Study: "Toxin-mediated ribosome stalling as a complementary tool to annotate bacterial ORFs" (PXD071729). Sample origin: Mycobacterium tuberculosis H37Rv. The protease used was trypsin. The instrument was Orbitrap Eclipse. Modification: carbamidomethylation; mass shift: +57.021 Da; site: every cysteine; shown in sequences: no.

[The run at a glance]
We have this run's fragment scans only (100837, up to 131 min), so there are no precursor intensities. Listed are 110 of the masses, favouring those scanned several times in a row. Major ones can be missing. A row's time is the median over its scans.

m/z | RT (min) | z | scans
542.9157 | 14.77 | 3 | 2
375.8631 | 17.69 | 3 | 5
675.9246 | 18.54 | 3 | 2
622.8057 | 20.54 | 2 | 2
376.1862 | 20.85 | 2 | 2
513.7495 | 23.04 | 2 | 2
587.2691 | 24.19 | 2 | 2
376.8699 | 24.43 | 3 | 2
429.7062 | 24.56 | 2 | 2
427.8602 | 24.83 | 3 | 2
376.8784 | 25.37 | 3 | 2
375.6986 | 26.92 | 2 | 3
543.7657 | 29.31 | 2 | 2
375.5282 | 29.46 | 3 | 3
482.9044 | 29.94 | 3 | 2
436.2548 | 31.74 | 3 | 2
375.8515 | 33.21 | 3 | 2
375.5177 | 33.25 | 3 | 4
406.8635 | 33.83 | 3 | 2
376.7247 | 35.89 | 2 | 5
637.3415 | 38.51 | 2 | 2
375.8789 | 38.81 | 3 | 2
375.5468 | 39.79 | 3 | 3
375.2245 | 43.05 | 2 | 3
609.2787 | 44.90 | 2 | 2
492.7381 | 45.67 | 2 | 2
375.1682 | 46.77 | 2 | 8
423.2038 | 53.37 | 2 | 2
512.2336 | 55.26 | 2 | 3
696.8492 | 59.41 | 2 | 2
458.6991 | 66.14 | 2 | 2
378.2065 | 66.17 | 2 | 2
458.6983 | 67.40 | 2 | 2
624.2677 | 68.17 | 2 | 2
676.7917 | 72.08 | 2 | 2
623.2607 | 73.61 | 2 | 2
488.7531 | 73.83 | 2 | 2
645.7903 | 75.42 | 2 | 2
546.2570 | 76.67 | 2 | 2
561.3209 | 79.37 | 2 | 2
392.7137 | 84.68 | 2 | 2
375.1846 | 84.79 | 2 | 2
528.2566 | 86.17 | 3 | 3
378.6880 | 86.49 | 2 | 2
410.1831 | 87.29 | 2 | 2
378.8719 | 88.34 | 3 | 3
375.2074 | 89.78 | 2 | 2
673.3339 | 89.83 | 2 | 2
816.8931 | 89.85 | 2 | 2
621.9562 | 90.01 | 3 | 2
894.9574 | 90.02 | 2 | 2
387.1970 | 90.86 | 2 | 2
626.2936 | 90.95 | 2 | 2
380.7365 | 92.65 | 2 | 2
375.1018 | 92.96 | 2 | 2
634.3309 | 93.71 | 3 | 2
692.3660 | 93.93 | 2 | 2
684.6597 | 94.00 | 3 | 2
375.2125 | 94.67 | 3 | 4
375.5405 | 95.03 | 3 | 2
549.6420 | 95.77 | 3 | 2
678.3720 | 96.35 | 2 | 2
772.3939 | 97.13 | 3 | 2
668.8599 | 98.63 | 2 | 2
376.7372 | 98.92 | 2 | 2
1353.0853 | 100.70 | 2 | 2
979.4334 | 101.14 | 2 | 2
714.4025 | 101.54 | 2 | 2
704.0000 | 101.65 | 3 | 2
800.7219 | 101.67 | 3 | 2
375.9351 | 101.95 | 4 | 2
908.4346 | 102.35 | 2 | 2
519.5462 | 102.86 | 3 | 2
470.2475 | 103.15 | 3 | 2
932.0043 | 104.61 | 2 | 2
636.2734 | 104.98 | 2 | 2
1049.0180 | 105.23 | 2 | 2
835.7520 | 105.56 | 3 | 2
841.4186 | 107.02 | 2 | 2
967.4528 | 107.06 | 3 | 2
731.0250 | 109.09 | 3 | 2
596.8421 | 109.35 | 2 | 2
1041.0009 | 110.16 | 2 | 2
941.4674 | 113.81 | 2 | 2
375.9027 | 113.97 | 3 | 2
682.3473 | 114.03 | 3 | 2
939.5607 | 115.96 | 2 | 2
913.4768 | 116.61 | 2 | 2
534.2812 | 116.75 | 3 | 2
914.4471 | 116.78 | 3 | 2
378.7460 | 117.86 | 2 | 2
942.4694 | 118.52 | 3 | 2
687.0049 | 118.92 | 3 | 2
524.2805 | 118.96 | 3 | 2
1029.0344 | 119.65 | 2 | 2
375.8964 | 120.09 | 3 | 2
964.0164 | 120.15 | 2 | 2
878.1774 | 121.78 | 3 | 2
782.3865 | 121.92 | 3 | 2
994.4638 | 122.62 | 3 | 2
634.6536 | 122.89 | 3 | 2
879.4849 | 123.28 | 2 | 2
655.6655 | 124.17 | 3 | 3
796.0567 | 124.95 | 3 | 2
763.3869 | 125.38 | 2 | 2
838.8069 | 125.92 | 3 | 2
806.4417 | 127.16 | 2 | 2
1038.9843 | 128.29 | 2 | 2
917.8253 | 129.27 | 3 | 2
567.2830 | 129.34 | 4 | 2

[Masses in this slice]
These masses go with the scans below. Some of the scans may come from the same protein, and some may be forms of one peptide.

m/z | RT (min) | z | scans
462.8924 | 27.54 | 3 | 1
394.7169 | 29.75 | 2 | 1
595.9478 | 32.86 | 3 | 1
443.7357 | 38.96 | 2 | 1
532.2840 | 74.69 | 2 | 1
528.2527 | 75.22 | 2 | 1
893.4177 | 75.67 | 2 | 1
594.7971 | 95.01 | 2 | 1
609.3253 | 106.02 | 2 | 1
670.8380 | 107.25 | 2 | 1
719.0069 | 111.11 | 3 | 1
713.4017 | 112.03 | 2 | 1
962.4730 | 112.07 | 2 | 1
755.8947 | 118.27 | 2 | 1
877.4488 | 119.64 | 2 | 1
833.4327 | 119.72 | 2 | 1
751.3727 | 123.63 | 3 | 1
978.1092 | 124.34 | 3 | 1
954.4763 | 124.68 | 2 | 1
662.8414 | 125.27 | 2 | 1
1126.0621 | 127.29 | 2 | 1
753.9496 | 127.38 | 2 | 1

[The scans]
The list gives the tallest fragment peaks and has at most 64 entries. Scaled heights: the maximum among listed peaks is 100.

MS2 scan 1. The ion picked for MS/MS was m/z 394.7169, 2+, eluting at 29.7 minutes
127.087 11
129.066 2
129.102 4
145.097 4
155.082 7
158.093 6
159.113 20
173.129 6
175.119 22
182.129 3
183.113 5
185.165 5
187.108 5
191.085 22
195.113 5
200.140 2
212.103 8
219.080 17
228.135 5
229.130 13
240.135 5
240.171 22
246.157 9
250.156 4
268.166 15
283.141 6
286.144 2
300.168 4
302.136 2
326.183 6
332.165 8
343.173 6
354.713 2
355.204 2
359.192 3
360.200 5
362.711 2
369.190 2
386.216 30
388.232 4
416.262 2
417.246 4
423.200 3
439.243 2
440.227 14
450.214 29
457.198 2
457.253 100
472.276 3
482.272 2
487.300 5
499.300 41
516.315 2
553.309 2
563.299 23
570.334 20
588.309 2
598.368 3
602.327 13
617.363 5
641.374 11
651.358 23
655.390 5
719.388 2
Peak labels:
mz,ion
175.12,y1 +R
246.16,y2 +A
388.23,y4 +AA
487.30,y5 +V
602.33,y6 +D
187.11,b2 +SV
302.14,b3 +D
158.09,y1-NH3
229.13,y2-NH3
300.17,y3-NH3
159.11,a2
Putative peptide: SVDVAAAR
Confidence in the match: 98%
Competing matches: none
Source protein: DNA ligase B (ligB, P9WNV5)
Probable co-eluting peptide: M(ox)ALPNAR/2 at m/z 394.71, with b2 219.08, b3 332.17, y3 360.20, y4 457.25, y5 570.33, y6 641.37

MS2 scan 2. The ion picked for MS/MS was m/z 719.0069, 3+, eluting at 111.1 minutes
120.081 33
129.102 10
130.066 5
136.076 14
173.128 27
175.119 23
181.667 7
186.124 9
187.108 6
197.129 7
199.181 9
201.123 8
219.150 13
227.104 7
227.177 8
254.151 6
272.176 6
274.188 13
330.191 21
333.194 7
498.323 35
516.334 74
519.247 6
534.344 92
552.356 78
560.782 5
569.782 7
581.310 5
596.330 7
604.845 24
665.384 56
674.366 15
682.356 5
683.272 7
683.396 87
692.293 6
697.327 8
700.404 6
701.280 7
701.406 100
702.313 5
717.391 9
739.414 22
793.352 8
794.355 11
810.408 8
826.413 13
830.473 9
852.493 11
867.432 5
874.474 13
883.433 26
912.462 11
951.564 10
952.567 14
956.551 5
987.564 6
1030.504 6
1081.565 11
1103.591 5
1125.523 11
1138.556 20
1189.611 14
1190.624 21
Peak labels:
mz,ion
175.12,y1 +R
333.19,y3 +TG
581.31,y5 +TF
682.36,y6 +T
826.41,y8 +GS
883.43,y9 +G
1030.50,y10 +F
697.33,b7
810.41,b8 +L
867.43,b9 +G
1125.52,b11 +EE
120.08,imm F
Putative peptide: DRPGDGVLGEEFGGSTTFTGR
Confidence in the match: 90%
Competing matches: none
Source protein: Histidinol-phosphatase (hisN, P95189)

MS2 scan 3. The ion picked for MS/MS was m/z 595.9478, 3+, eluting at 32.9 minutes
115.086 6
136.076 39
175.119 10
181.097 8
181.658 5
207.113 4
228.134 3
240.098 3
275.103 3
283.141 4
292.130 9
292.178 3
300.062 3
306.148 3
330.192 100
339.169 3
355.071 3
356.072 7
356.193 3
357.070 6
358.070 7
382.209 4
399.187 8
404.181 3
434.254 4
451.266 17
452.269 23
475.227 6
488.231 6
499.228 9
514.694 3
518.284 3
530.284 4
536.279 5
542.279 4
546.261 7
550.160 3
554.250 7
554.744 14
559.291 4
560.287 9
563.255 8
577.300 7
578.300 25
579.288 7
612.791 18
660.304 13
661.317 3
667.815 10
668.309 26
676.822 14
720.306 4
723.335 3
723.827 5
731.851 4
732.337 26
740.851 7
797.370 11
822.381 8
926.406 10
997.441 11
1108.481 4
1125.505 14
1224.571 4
Peak labels:
mz,ion
175.12,y1 +R
475.23,y4 +AND
546.26,y5 +A
660.30,y6 +N
797.37,y7 +H
399.19,y7++
926.41,y8 +E
997.44,y9 +A
499.23,y9++
1125.51,y10 +Q
563.26,y10++
1224.57,y11 +V
612.79,y11++
676.82,y12++ +Q
740.85,y13++ +Q
822.38,y14++ +Y
306.15,b3 +AAY
1108.48,y10-NH3
554.25,y10-H2O++
554.74,y10-NH3++
667.82,y12-H2O++
668.31,y12-NH3++
731.85,y13-H2O++
732.34,y13-NH3++
115.09,a2
228.13,internal QV
292.13,internal YQ
356.19,internal QQV
136.08,imm Y
Putative peptide: AAYQQVQAEHNAANDR
Confidence in the match: 99%
Competing matches: none
Source protein: Uncharacterized protein Rv2229c (Rv2229c, P9WLH3)

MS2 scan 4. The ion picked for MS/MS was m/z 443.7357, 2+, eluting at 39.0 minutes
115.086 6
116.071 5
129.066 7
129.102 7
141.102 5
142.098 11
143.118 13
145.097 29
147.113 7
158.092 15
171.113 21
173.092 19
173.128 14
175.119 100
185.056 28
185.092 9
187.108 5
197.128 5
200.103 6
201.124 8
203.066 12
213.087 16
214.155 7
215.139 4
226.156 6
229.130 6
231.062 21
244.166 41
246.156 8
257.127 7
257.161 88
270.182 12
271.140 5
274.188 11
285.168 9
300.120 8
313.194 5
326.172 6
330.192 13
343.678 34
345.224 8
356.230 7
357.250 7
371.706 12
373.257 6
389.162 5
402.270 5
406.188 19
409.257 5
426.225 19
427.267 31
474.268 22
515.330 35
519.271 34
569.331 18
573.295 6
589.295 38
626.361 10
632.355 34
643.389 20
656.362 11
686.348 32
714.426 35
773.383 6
Peak labels:
mz,ion
175.12,y1 +R
246.16,y2 +A
345.22,y3 +V
474.27,y4 +E
589.30,y5 +D
686.35,y6 +P
343.68,y6++
773.38,y7 +S
201.12,b2 +LS
158.09,y1-NH3
229.13,y2-NH3
173.13,a2
270.18,a3
300.12,internal SPD
Putative peptide: LSPDEVAR
Confidence in the match: 99%
Competing matches: none
Source protein: Pup--protein ligase (pafA, P9WNU7)

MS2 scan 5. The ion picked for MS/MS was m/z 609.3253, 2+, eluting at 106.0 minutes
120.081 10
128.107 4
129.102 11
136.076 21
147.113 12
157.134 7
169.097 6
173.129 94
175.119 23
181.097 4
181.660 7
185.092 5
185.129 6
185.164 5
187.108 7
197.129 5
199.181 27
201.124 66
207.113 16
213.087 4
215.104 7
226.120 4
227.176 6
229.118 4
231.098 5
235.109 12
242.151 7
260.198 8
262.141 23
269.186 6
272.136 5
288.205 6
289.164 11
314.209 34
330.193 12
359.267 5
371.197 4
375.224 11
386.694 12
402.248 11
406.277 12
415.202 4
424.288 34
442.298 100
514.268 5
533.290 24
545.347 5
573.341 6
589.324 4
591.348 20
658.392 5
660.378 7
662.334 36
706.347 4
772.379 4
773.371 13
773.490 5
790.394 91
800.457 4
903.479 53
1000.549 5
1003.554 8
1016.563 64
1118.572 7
Peak labels:
mz,ion
147.11,y1 +K
260.20,y2 +I
359.27,y3 +V
545.35,y4 +W
660.38,y5 +D
1003.55,y8 +TEI
1118.57,y9 +D
215.10,b2 +VD
129.10,y1-H2O
187.11,a2
Putative peptide: VDTEIDWVIK
Confidence in the match: 90%
Competing matches: none
Source protein: Pup--protein ligase (pafA, P9WNU7)
Probable co-eluting peptide: TVLIQEMINR/2 at m/z 608.84, with y1 175.12, b2 201.12, y2 289.16, b3 314.21, y3 402.25, y4 533.29, y5 662.33, y6 790.39, y7 903.48, y8 1016.56

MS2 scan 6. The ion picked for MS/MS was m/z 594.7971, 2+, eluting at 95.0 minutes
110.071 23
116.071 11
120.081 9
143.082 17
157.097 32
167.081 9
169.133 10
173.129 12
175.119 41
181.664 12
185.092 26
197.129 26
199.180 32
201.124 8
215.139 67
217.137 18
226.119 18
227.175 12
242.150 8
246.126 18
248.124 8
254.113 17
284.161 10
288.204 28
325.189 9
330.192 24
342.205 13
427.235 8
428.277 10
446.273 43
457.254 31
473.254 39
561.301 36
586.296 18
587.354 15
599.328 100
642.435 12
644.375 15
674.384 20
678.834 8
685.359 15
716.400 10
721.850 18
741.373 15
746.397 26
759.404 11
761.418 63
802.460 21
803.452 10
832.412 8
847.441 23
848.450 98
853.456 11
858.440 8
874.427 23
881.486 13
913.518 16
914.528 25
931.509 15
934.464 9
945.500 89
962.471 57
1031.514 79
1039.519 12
Peak labels:
mz,ion
175.12,y1 +R
288.20,y2 +L
642.44,y6
802.46,y7 +C
931.51,y8 +E
457.25,y8-H2O++
Putative peptide: CPECGAILLR
Confidence in the match: 90%
Competing matches: none
Source protein: Uncharacterized protein Rv2229c (Rv2229c, P9WLH3)
Probable co-eluting peptide: AM(ox)GYRELPSSLDSALR/3 at m/z 594.63, with y4 446.27, y5 561.30, y6 674.38, y7 761.42, y8 848.45, y9 945.50

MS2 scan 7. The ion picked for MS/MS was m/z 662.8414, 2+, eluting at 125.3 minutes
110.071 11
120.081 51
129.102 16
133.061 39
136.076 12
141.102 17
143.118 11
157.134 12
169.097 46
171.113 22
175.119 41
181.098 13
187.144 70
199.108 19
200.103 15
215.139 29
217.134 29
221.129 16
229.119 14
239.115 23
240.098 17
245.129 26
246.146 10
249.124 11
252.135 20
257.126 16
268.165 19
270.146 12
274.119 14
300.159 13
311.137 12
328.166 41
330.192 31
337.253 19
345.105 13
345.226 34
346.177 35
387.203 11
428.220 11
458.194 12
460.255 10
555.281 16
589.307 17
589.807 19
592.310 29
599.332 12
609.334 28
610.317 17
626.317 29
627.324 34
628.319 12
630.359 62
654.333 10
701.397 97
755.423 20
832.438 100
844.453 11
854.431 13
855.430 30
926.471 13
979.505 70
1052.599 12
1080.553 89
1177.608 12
Peak labels:
mz,ion
175.12,y1 +R
345.23,y3 +AV
460.26,y4 +D
630.36,y6 +GI
701.40,y7 +A
832.44,y8 +M
979.51,y9 +F
1080.55,y10 +T
1177.61,y11 +P
589.31,y11++
245.13,b2 +FP
346.18,b3 +T
328.17,b3-H2O
217.13,a2
654.33,prec-NH3++
143.12,internal GI-CO
171.11,internal GI
181.10,internal PT-H2O
199.11,internal PT
221.13,internal TF-CO
229.12,internal ID
249.12,internal TF
300.16,internal IDA
120.08,imm F
589.81,y11++ 13C
Putative peptide: FPTFMAGIDAVR
Confidence in the match: 99%
Competing matches: none
Source protein: Putative pterin-4-alpha-carbinolamine dehydratase (Rv1159A, P9WI93)

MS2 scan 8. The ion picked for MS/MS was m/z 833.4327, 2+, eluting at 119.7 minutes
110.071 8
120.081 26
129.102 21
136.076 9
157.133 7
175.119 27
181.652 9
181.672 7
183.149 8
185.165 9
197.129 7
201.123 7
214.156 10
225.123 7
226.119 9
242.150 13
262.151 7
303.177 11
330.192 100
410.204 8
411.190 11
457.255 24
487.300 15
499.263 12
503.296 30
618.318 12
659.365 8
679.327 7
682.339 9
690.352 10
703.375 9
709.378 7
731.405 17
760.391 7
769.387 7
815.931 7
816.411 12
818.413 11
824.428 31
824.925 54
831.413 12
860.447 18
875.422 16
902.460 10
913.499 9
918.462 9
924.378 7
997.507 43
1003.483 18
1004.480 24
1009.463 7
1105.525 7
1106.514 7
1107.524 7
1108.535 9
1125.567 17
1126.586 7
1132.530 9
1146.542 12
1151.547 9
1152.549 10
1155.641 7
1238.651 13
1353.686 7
Peak labels:
mz,ion
175.12,y1 +R
303.18,y2 +Q
503.30,y4 +SL
618.32,y5 +D
731.41,y6 +L
860.45,y7 +E
997.51,y8 +H
499.26,y8++
1125.57,y9 +Q
1238.65,y10 +L
1353.69,y11 +D
242.15,b2 +QL
682.34,b12++
1108.54,y9-NH3
760.39,y13-H2O++
225.12,b2-NH3
410.20,b4-H2O
411.19,b4-NH3
1146.54,b10-NH3
214.16,a2
824.43,prec-H2O++
824.93,prec-NH3++
201.12,internal SL
110.07,imm H
Putative peptide: QLADLQHELDSLQR
Confidence in the match: 99%
Competing matches: none
Source protein: Uncharacterized protein Rv2229c (Rv2229c, P9WLH3)

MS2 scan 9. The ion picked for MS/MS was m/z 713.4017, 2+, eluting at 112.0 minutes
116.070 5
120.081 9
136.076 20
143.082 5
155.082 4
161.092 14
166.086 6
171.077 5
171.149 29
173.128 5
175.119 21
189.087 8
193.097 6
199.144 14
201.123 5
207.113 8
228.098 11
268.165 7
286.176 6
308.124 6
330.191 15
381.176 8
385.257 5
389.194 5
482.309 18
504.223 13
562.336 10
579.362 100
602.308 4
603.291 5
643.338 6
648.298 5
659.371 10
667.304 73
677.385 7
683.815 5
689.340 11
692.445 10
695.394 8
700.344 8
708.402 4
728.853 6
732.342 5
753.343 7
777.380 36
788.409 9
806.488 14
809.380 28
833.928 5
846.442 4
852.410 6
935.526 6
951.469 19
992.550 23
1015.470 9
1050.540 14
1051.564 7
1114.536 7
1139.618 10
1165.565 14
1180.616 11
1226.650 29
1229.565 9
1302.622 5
Peak labels:
mz,ion
175.12,y1 +R
385.26,y3 +PL
482.31,y4 +P
579.36,y5 +P
692.45,y6 +L
806.49,y7 +N
935.53,y8 +E
992.55,y9 +G
1139.62,y10 +F
1226.65,y11 +S
199.14,b2 +VV
286.18,b3 +S
846.44,b8
562.34,y5-NH3
268.17,b3-H2O
171.15,a2
120.08,imm F
Putative peptide: VVSFGENLPPPLR isolated at M+1
Confidence in the match: 90%
Competing matches: none
Source protein: Putative cytochrome P450 140 (cyp140, P9WPL9)
Probable co-eluting peptide: TSGYLPGPHDVYVSM(ox)NMVR/3 at m/z 713.67, with b2 189.09, y6 753.34, y7 852.41, y8 1015.47, y9 1114.54, y10 1229.57

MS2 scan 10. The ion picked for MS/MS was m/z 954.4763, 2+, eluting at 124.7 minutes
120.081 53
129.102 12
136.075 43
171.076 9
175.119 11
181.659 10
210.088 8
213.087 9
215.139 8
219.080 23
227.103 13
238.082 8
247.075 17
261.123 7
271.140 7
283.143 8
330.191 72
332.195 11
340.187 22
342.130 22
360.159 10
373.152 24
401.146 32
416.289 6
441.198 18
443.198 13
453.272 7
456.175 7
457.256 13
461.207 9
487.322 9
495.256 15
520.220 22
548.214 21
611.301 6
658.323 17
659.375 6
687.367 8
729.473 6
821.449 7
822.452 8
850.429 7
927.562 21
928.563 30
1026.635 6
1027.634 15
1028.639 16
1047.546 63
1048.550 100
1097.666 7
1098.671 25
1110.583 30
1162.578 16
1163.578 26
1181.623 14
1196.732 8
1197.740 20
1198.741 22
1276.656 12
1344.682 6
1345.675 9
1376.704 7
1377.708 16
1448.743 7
Peak labels:
mz,ion
175.12,y1 +R
821.45,y7
1047.55,y9 +PE
1162.58,y10 +D
1376.70,y12 +TL
247.08,b2 +DM
360.16,b3 +L
461.21,b4 +T
443.20,b4-H2O
219.08,a2
136.08,imm Y
Putative peptide: DMLTATLDPELAGLYER
Confidence in the match: 99%
Competing matches: none
Source protein: Uncharacterized protein Rv2229c (Rv2229c, P9WLH3)

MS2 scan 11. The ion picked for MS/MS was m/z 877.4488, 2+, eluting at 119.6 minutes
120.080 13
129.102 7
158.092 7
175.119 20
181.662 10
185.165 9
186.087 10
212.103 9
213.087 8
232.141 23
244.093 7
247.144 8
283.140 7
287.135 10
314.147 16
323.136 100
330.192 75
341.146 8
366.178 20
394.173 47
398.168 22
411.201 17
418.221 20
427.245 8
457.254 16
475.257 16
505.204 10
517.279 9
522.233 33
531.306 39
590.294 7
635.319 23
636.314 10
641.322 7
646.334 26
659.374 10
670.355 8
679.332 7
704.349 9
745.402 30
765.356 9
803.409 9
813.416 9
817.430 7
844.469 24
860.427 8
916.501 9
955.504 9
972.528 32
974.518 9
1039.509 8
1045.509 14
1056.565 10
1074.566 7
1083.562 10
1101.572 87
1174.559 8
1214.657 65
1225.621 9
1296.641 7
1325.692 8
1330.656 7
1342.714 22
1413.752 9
Peak labels:
mz,ion
175.12,y1 +R
232.14,y2 +G
418.22,y3 +W
531.31,y4 +L
646.33,y5 +D
745.40,y6 +V
844.47,y7 +V
972.53,y8 +Q
1101.57,y9 +E
1214.66,y10 +I
1342.71,y11 +Q
1413.75,y12 +A
341.15,b3 +EPN
158.09,y1-NH3
955.50,y8-NH3
1083.56,y9-H2O
1325.69,y11-NH3
323.14,b3-H2O
394.17,b4-H2O
522.23,b5-H2O
635.32,b6-H2O
186.09,internal NA
212.10,internal PN
283.14,internal PNA
314.15,internal NAQ
411.20,internal PNAQ
Putative peptide: EPNAQIEQVVDLWGR
Confidence in the match: 99%
Competing matches: none
Source protein: Pup--protein ligase (pafA, P9WNU7)

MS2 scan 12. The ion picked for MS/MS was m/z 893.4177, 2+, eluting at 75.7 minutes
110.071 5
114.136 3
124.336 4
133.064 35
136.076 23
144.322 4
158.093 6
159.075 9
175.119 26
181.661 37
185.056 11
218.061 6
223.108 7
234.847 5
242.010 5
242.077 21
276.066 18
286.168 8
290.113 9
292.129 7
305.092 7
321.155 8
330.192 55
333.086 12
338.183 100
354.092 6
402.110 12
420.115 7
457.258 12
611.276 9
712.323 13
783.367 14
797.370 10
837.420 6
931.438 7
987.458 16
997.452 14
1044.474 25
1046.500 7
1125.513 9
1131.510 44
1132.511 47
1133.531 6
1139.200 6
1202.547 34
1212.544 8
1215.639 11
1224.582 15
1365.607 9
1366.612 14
The same neutral mass as scan 3, at another charge, but 43 min later. The peaks in common include that scan's y1, y7, y9, y10 and y11.
Peak labels:
mz,ion
175.12,y1 +R
797.37,y7
997.45,y9 +AE
1125.51,y10 +Q
1224.58,y11 +V
158.09,y1-NH3
110.07,imm H
136.08,imm Y
Putative peptide: AAYQQVQAEHNAANDR
Confidence in the match: 90%
Competing matches: none
Source protein: Uncharacterized protein Rv2229c (Rv2229c, P9WLH3)
Probable co-eluting peptide: DCGSYASGGFATGTDYR/2 at m/z 892.86, with b2 276.07, b3 333.09, y2 338.18, y7 783.37, y9 987.46, y11 1131.51, y12 1202.55

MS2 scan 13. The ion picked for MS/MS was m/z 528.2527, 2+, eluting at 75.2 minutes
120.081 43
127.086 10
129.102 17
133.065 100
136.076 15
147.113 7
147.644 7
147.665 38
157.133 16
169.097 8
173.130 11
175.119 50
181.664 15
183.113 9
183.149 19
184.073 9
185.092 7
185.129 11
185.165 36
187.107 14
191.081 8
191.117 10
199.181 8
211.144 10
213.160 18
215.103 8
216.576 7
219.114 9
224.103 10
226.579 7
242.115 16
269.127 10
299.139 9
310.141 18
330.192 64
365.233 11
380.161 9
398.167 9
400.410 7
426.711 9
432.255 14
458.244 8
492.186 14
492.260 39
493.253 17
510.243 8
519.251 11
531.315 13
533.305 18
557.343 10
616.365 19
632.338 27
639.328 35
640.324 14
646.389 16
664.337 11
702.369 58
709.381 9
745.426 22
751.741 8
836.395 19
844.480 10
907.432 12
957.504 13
Peak labels:
mz,ion
175.12,y1 +R
533.31,y5
836.40,y8 +GDM
907.43,y9 +A
219.11,b2 +FA
191.12,a2
120.08,imm F
Putative peptide: FAGDMSTAVR isolated at M+1
Confidence in the match: 75%
Competing matches: none
Source protein: Conserved protein (Rv3732, O69699), if the peptide is right

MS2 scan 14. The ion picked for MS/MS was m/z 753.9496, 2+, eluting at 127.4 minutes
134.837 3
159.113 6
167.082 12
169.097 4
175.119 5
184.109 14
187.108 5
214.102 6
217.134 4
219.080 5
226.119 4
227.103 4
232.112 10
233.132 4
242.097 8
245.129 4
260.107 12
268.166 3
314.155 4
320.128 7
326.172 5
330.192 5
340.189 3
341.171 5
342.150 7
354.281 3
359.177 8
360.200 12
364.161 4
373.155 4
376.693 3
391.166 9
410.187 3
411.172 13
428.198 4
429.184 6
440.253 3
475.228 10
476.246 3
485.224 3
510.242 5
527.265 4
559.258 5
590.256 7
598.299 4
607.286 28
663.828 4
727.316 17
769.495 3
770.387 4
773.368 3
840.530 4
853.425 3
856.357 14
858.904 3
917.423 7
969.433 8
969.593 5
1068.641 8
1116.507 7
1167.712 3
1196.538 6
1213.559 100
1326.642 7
Peak labels:
mz,ion
175.12,y1 +R
769.50,y7
840.53,y8 +A
1068.64,y10 +VE
1167.71,y11 +V
340.19,b3 +LPE
Putative peptide: LPEVVEATLALPVR
Confidence in the match: 90%
Competing matches: none
Source protein: DNA ligase B (ligB, P9WNV5)
Probable co-eluting peptide: QMVSVATAM(ox)IPFLEHDDANR/3 at m/z 754.36, with b2 260.11, b3 359.18, y3 360.20, y4 475.23, y5 590.26, y6 727.32, y7 856.36, y9 1116.51, y10 1213.56, y11 1326.64

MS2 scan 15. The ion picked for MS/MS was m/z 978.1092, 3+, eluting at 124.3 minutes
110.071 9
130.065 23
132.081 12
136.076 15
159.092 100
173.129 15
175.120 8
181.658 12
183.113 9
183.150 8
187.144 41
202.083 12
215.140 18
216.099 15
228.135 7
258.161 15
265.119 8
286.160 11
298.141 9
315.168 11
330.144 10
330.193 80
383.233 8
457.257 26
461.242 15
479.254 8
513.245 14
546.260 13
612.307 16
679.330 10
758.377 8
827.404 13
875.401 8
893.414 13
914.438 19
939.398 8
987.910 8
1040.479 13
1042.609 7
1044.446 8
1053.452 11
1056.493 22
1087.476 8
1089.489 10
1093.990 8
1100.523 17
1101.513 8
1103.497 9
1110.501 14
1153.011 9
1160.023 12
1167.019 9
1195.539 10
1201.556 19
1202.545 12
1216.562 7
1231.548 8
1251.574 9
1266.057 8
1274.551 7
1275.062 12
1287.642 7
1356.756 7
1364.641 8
Peak labels:
mz,ion
175.12,y1 +R
298.14,y5++
461.24,y8++ +VRA
330.14,b3 +NNT
1160.02,b21-H2O++
110.07,imm H
136.08,imm Y
Putative peptide: NNTDSAGNSYGCHENYLIVRAGEFSR isolated at M+1
Confidence in the match: 50%
Competing matches: none
Source protein: Pup--protein ligase (pafA, P9WNU7), if the peptide is right

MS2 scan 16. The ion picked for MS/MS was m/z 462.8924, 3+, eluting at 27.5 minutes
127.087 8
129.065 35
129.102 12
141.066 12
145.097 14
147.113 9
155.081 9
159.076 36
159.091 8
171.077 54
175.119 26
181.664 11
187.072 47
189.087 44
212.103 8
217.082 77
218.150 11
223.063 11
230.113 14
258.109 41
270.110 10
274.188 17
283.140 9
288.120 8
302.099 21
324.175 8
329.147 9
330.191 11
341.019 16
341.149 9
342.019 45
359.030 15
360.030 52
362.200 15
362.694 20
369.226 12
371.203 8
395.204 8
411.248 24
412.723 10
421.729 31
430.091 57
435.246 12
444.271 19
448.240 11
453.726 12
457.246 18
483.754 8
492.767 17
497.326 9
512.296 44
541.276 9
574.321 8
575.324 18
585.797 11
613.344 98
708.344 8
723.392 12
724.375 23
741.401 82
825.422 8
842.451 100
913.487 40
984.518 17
Peak labels:
mz,ion
175.12,y1 +R
274.19,y2 +V
411.25,y3 +H
512.30,y4 +T
613.34,y5 +T
741.40,y6 +Q
371.20,y6++
842.45,y7 +T
421.73,y7++
913.49,y8 +A
457.25,y8++
984.52,y9 +A
492.77,y9++
585.80,y11++ +AD
217.08,b2 +TD
288.12,b3 +A
723.39,y6-H2O
724.38,y6-NH3
362.20,y6-H2O++
362.69,y6-NH3++
825.42,y7-NH3
412.72,y7-H2O++
448.24,y8-H2O++
541.28,y10-H2O++
270.11,b3-H2O
189.09,a2
159.08,internal DA-CO
187.07,internal DA
212.10,internal TQ-H2O
230.11,internal TQ
258.11,internal ADA
302.10,internal DAD
329.15,internal ADAA
Putative peptide: TDADAATQTTHVR
Confidence in the match: 99%
Competing matches: none
Source protein: Conserved protein (Rv3732, O69699)

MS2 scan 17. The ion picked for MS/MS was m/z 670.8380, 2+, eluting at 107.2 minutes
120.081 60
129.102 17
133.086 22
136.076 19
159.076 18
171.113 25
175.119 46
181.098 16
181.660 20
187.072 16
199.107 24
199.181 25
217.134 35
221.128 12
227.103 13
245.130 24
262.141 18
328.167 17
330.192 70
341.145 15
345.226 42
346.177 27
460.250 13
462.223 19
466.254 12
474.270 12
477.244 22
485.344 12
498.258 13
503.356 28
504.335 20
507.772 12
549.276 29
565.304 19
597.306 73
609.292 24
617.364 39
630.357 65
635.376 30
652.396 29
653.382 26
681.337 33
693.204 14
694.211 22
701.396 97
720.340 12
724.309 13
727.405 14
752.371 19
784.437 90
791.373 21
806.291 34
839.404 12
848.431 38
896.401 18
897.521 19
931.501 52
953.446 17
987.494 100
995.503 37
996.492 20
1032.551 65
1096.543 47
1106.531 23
Against scan 7, the neutral mass is about 15.99 Da heavier. Shared peaks include scan 7's b2, b3, y1, y3, y4, y6 and y7. Moved by the same mass, divided by the ion's charge: scan 7's y8 to 848.43, y9 to 995.50, y10 to 1096.54, y11++ to 597.31.
Peak labels:
mz,ion
175.12,y1 +R
345.23,y3 +AV
460.25,y4 +D
630.36,y6 +GI
701.40,y7 +A
848.43,y8 +M(ox)
995.50,y9 +F
498.26,y9++
1096.54,y10 +T
597.31,y11++ +P
245.13,b2 +FP
346.18,b3 +T
784.44,y8-CH4SO
931.50,y9-CH4SO
466.25,y9-CH4SO++
1032.55,y10-CH4SO
565.30,y11-CH4SO++
328.17,b3-H2O
217.13,a2
120.08,imm F
Putative peptide: FPTFM(ox)AGIDAVR
Confidence in the match: 99%
Competing matches: none
Source protein: Putative pterin-4-alpha-carbinolamine dehydratase (Rv1159A, P9WI93)

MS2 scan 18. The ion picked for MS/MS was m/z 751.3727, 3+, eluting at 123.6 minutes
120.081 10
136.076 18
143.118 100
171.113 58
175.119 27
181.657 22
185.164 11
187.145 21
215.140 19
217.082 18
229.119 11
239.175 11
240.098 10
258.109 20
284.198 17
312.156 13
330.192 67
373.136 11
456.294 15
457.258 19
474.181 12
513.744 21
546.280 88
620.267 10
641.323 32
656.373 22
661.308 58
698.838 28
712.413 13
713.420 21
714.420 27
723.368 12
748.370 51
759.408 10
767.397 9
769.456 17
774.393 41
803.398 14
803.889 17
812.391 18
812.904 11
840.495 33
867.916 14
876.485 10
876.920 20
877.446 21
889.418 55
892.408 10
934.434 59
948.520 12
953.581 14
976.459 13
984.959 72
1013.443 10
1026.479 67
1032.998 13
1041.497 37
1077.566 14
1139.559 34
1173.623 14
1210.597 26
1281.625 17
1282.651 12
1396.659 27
Peak labels:
mz,ion
175.12,y1 +R
546.28,y4 +GWQ
661.31,y5 +N(deam)
774.39,y6 +L
889.42,y7 +D
1026.48,y8 +H
513.74,y8++
1139.56,y9 +L
1210.60,y10 +A
1281.63,y11 +A
641.32,y11++
1396.66,y12 +D
698.84,y12++
748.37,y13++ +V
812.39,y14++ +Q
876.92,y15++ +E
934.43,y16++ +D
984.96,y17++ +T
1041.50,y18++ +L
171.11,b2 +AV
284.20,b3 +L
803.40,y14-H2O++
803.89,y14-NH3++
867.92,y15-H2O++
1033.00,y18-NH3++
143.12,a2
187.15,internal LT-CO
215.14,internal LT
217.08,internal TD
229.12,internal DL
240.10,internal EQ-H2O
258.11,internal EQ
373.14,internal DEQ
474.18,internal TDEQ
Putative peptide: AVLTDEQVDAALHDLN(deam)GWQR
Confidence in the match: 99%
Competing matches: none
Source protein: Putative pterin-4-alpha-carbinolamine dehydratase (Rv1159A, P9WI93)

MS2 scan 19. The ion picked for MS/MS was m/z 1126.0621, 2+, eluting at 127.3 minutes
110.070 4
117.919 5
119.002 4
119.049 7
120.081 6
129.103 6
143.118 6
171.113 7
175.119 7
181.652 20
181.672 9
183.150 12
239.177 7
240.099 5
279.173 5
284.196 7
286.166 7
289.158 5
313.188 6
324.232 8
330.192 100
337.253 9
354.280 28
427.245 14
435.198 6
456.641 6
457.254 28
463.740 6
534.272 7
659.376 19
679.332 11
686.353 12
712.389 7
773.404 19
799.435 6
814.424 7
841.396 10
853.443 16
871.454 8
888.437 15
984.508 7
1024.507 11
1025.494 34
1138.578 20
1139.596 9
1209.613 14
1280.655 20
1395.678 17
Against scan 18, this peptide measures about 0.99 Da lighter. Shared peaks include scan 18's b2, b3 and y1. Moved by the same mass: scan 18's y6 to 773.40, y7 to 888.44, y8 to 1025.49, y9 to 1138.58, y10 to 1209.61.
Peak labels:
mz,ion
175.12,y1 +R
773.40,y6
888.44,y7 +D
1025.49,y8 +H
1138.58,y9 +L
1209.61,y10 +A
1280.66,y11 +A
1395.68,y12 +D
171.11,b2 +AV
284.20,b3 +L
1024.51,b10-H2O
143.12,a2
110.07,imm H
Putative peptide: AVLTDEQVDAALHDLNGWQR
Confidence in the match: 99%
Competing matches: none
Source protein: Putative pterin-4-alpha-carbinolamine dehydratase (Rv1159A, P9WI93)

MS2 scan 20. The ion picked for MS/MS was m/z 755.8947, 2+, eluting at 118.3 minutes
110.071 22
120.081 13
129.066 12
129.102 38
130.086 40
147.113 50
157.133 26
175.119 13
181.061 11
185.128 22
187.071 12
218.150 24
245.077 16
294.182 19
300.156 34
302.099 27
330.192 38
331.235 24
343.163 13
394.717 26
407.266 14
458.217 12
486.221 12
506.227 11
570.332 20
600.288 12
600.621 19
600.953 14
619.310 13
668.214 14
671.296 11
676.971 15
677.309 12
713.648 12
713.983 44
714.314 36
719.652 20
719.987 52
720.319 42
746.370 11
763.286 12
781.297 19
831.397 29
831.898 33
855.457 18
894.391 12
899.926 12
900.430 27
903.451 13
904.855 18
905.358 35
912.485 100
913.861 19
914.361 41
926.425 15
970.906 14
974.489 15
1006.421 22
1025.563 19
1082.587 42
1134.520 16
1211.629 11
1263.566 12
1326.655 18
Peak labels:
mz,ion
147.11,y1 +K
294.18,y2 +F
407.27,y3 +L
570.33,y4 +Y
855.46,y7 +GDI
912.49,y8 +G
1025.56,y9 +I
1082.59,y10 +G
1211.63,y11 +E
1326.66,y12 +D
185.13,b2 +LA
300.16,b3 +D
486.22,b5 +EG
129.10,y1-H2O
130.09,y1-NH3
157.13,a2
302.10,internal DEG
343.16,internal IGGD
120.08,imm F
Putative peptide: LADEGIGGDIYLFK
Confidence in the match: 99%
Competing matches: none
Source protein: Pup--protein ligase (pafA, P9WNU7)

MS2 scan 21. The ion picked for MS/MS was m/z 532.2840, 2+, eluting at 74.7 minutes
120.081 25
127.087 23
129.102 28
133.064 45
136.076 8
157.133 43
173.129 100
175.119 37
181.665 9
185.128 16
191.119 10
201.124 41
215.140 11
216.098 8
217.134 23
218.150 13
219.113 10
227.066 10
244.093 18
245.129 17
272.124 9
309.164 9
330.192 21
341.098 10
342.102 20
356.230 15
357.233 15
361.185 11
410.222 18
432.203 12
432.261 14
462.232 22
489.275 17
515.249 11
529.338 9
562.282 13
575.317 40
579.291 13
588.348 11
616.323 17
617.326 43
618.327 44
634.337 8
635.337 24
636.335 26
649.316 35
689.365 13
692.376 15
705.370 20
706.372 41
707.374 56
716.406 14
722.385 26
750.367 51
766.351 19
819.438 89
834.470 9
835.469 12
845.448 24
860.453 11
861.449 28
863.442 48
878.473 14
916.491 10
Peak labels:
mz,ion
218.15,y2 +AK
562.28,y6
649.32,y7 +S
750.37,y8 +T
863.44,y9 +L
201.12,b2 +SL
129.10,y1-H2O
173.13,a2
216.10,internal SGA
Putative peptide: SLLTSGATDAK
Confidence in the match: 99%
Competing matches: none
Source protein: Uncharacterized protein Rv2229c (Rv2229c, P9WLH3)

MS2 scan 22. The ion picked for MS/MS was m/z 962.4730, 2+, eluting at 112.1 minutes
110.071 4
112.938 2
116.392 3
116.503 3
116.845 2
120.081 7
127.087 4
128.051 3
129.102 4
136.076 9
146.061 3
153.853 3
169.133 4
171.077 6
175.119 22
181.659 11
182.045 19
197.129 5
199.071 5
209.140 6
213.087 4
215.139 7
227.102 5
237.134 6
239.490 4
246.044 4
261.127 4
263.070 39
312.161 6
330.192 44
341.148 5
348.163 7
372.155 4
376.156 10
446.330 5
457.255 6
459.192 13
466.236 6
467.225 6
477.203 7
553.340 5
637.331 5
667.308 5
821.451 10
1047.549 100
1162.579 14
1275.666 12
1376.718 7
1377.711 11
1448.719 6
Relative to scan 10, the neutral mass is about 15.99 Da heavier. The peaks in common include scan 10's y1, y7, y9, y10 and y12. Moved by the same mass: scan 10's b2 to 263.07, b3 to 376.16, b4 to 477.20.
Peak labels:
mz,ion
175.12,y1 +R
467.23,y3 +YE
637.33,y5 +GL
821.45,y7 +LA
1047.55,y9 +PE
1162.58,y10 +D
1275.67,y11 +L
1376.72,y12 +T
263.07,b2 +DM(ox)
376.16,b3 +L
477.20,b4 +T
199.07,b2-CH4SO
459.19,b4-H2O
348.16,a3
197.13,internal LT-H2O
213.09,internal DP
215.14,internal LT
227.10,internal PE
261.13,internal M(ox)L
136.08,imm Y
1377.71,y12 13C
Putative peptide: DM(ox)LTATLDPELAGLYER
Confidence in the match: 99%
Competing matches: none
Source protein: Uncharacterized protein Rv2229c (Rv2229c, P9WLH3)

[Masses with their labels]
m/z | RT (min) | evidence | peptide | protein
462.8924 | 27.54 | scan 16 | TDADAATQTTHVR | Conserved protein (O69699)
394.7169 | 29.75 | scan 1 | SVDVAAAR | ligB
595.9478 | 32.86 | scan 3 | AAYQQVQAEHNAANDR | Rv2229c
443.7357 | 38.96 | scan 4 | LSPDEVAR | pafA
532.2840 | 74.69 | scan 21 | SLLTSGATDAK | Rv2229c
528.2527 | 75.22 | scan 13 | FAGDMSTAVR isolated at M+1 (uncertain) | Conserved protein (O69699), if the peptide is right
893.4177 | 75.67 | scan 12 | AAYQQVQAEHNAANDR | Rv2229c
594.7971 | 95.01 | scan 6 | CPECGAILLR | Rv2229c
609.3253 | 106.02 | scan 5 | VDTEIDWVIK | pafA
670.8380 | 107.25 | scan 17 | FPTFM(ox)AGIDAVR | Rv1159A
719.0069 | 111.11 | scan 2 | DRPGDGVLGEEFGGSTTFTGR | hisN
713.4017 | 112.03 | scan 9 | VVSFGENLPPPLR isolated at M+1 | cyp140
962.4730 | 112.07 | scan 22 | DM(ox)LTATLDPELAGLYER | Rv2229c
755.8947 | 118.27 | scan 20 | LADEGIGGDIYLFK | pafA
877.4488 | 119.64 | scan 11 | EPNAQIEQVVDLWGR | pafA
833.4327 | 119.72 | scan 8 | QLADLQHELDSLQR | Rv2229c
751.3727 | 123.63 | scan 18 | AVLTDEQVDAALHDLN(deam)GWQR | Rv1159A
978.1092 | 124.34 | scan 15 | NNTDSAGNSYGCHENYLIVRAGEFSR isolated at M+1 (only a guess) | pafA, if the peptide is right
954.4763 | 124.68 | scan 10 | DMLTATLDPELAGLYER | Rv2229c
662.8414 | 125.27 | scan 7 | FPTFMAGIDAVR | Rv1159A
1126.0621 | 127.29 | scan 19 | AVLTDEQVDAALHDLNGWQR | Rv1159A
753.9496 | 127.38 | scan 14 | LPEVVEATLALPVR | ligB

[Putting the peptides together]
- Scans 1 and 14: 2 peptides of DNA ligase B (ligB, P9WNV5). These scans cover residues 240-253 and 283-290 of its 507 residues.
- Scans 3, 6, 8, 10, 12, 21 and 22: 5 peptides of Uncharacterized protein Rv2229c (Rv2229c, P9WLH3). These scans cover residues 35-50, 84-108, 171-187 and 230-239 of its 245 residues.
- Scans 4, 5, 11 and 20: 4 peptides of Pup--protein ligase (pafA, P9WNU7). These scans cover residues 24-31, 97-110, 294-308 and 321-330 of its 452 residues. Scan 15 may belong here too.
- Scans 7, 17, 18 and 19: 2 peptides of Putative pterin-4-alpha-carbinolamine dehydratase (Rv1159A, P9WI93). These scans cover residues 2-21 and 32-43 of its 94 residues.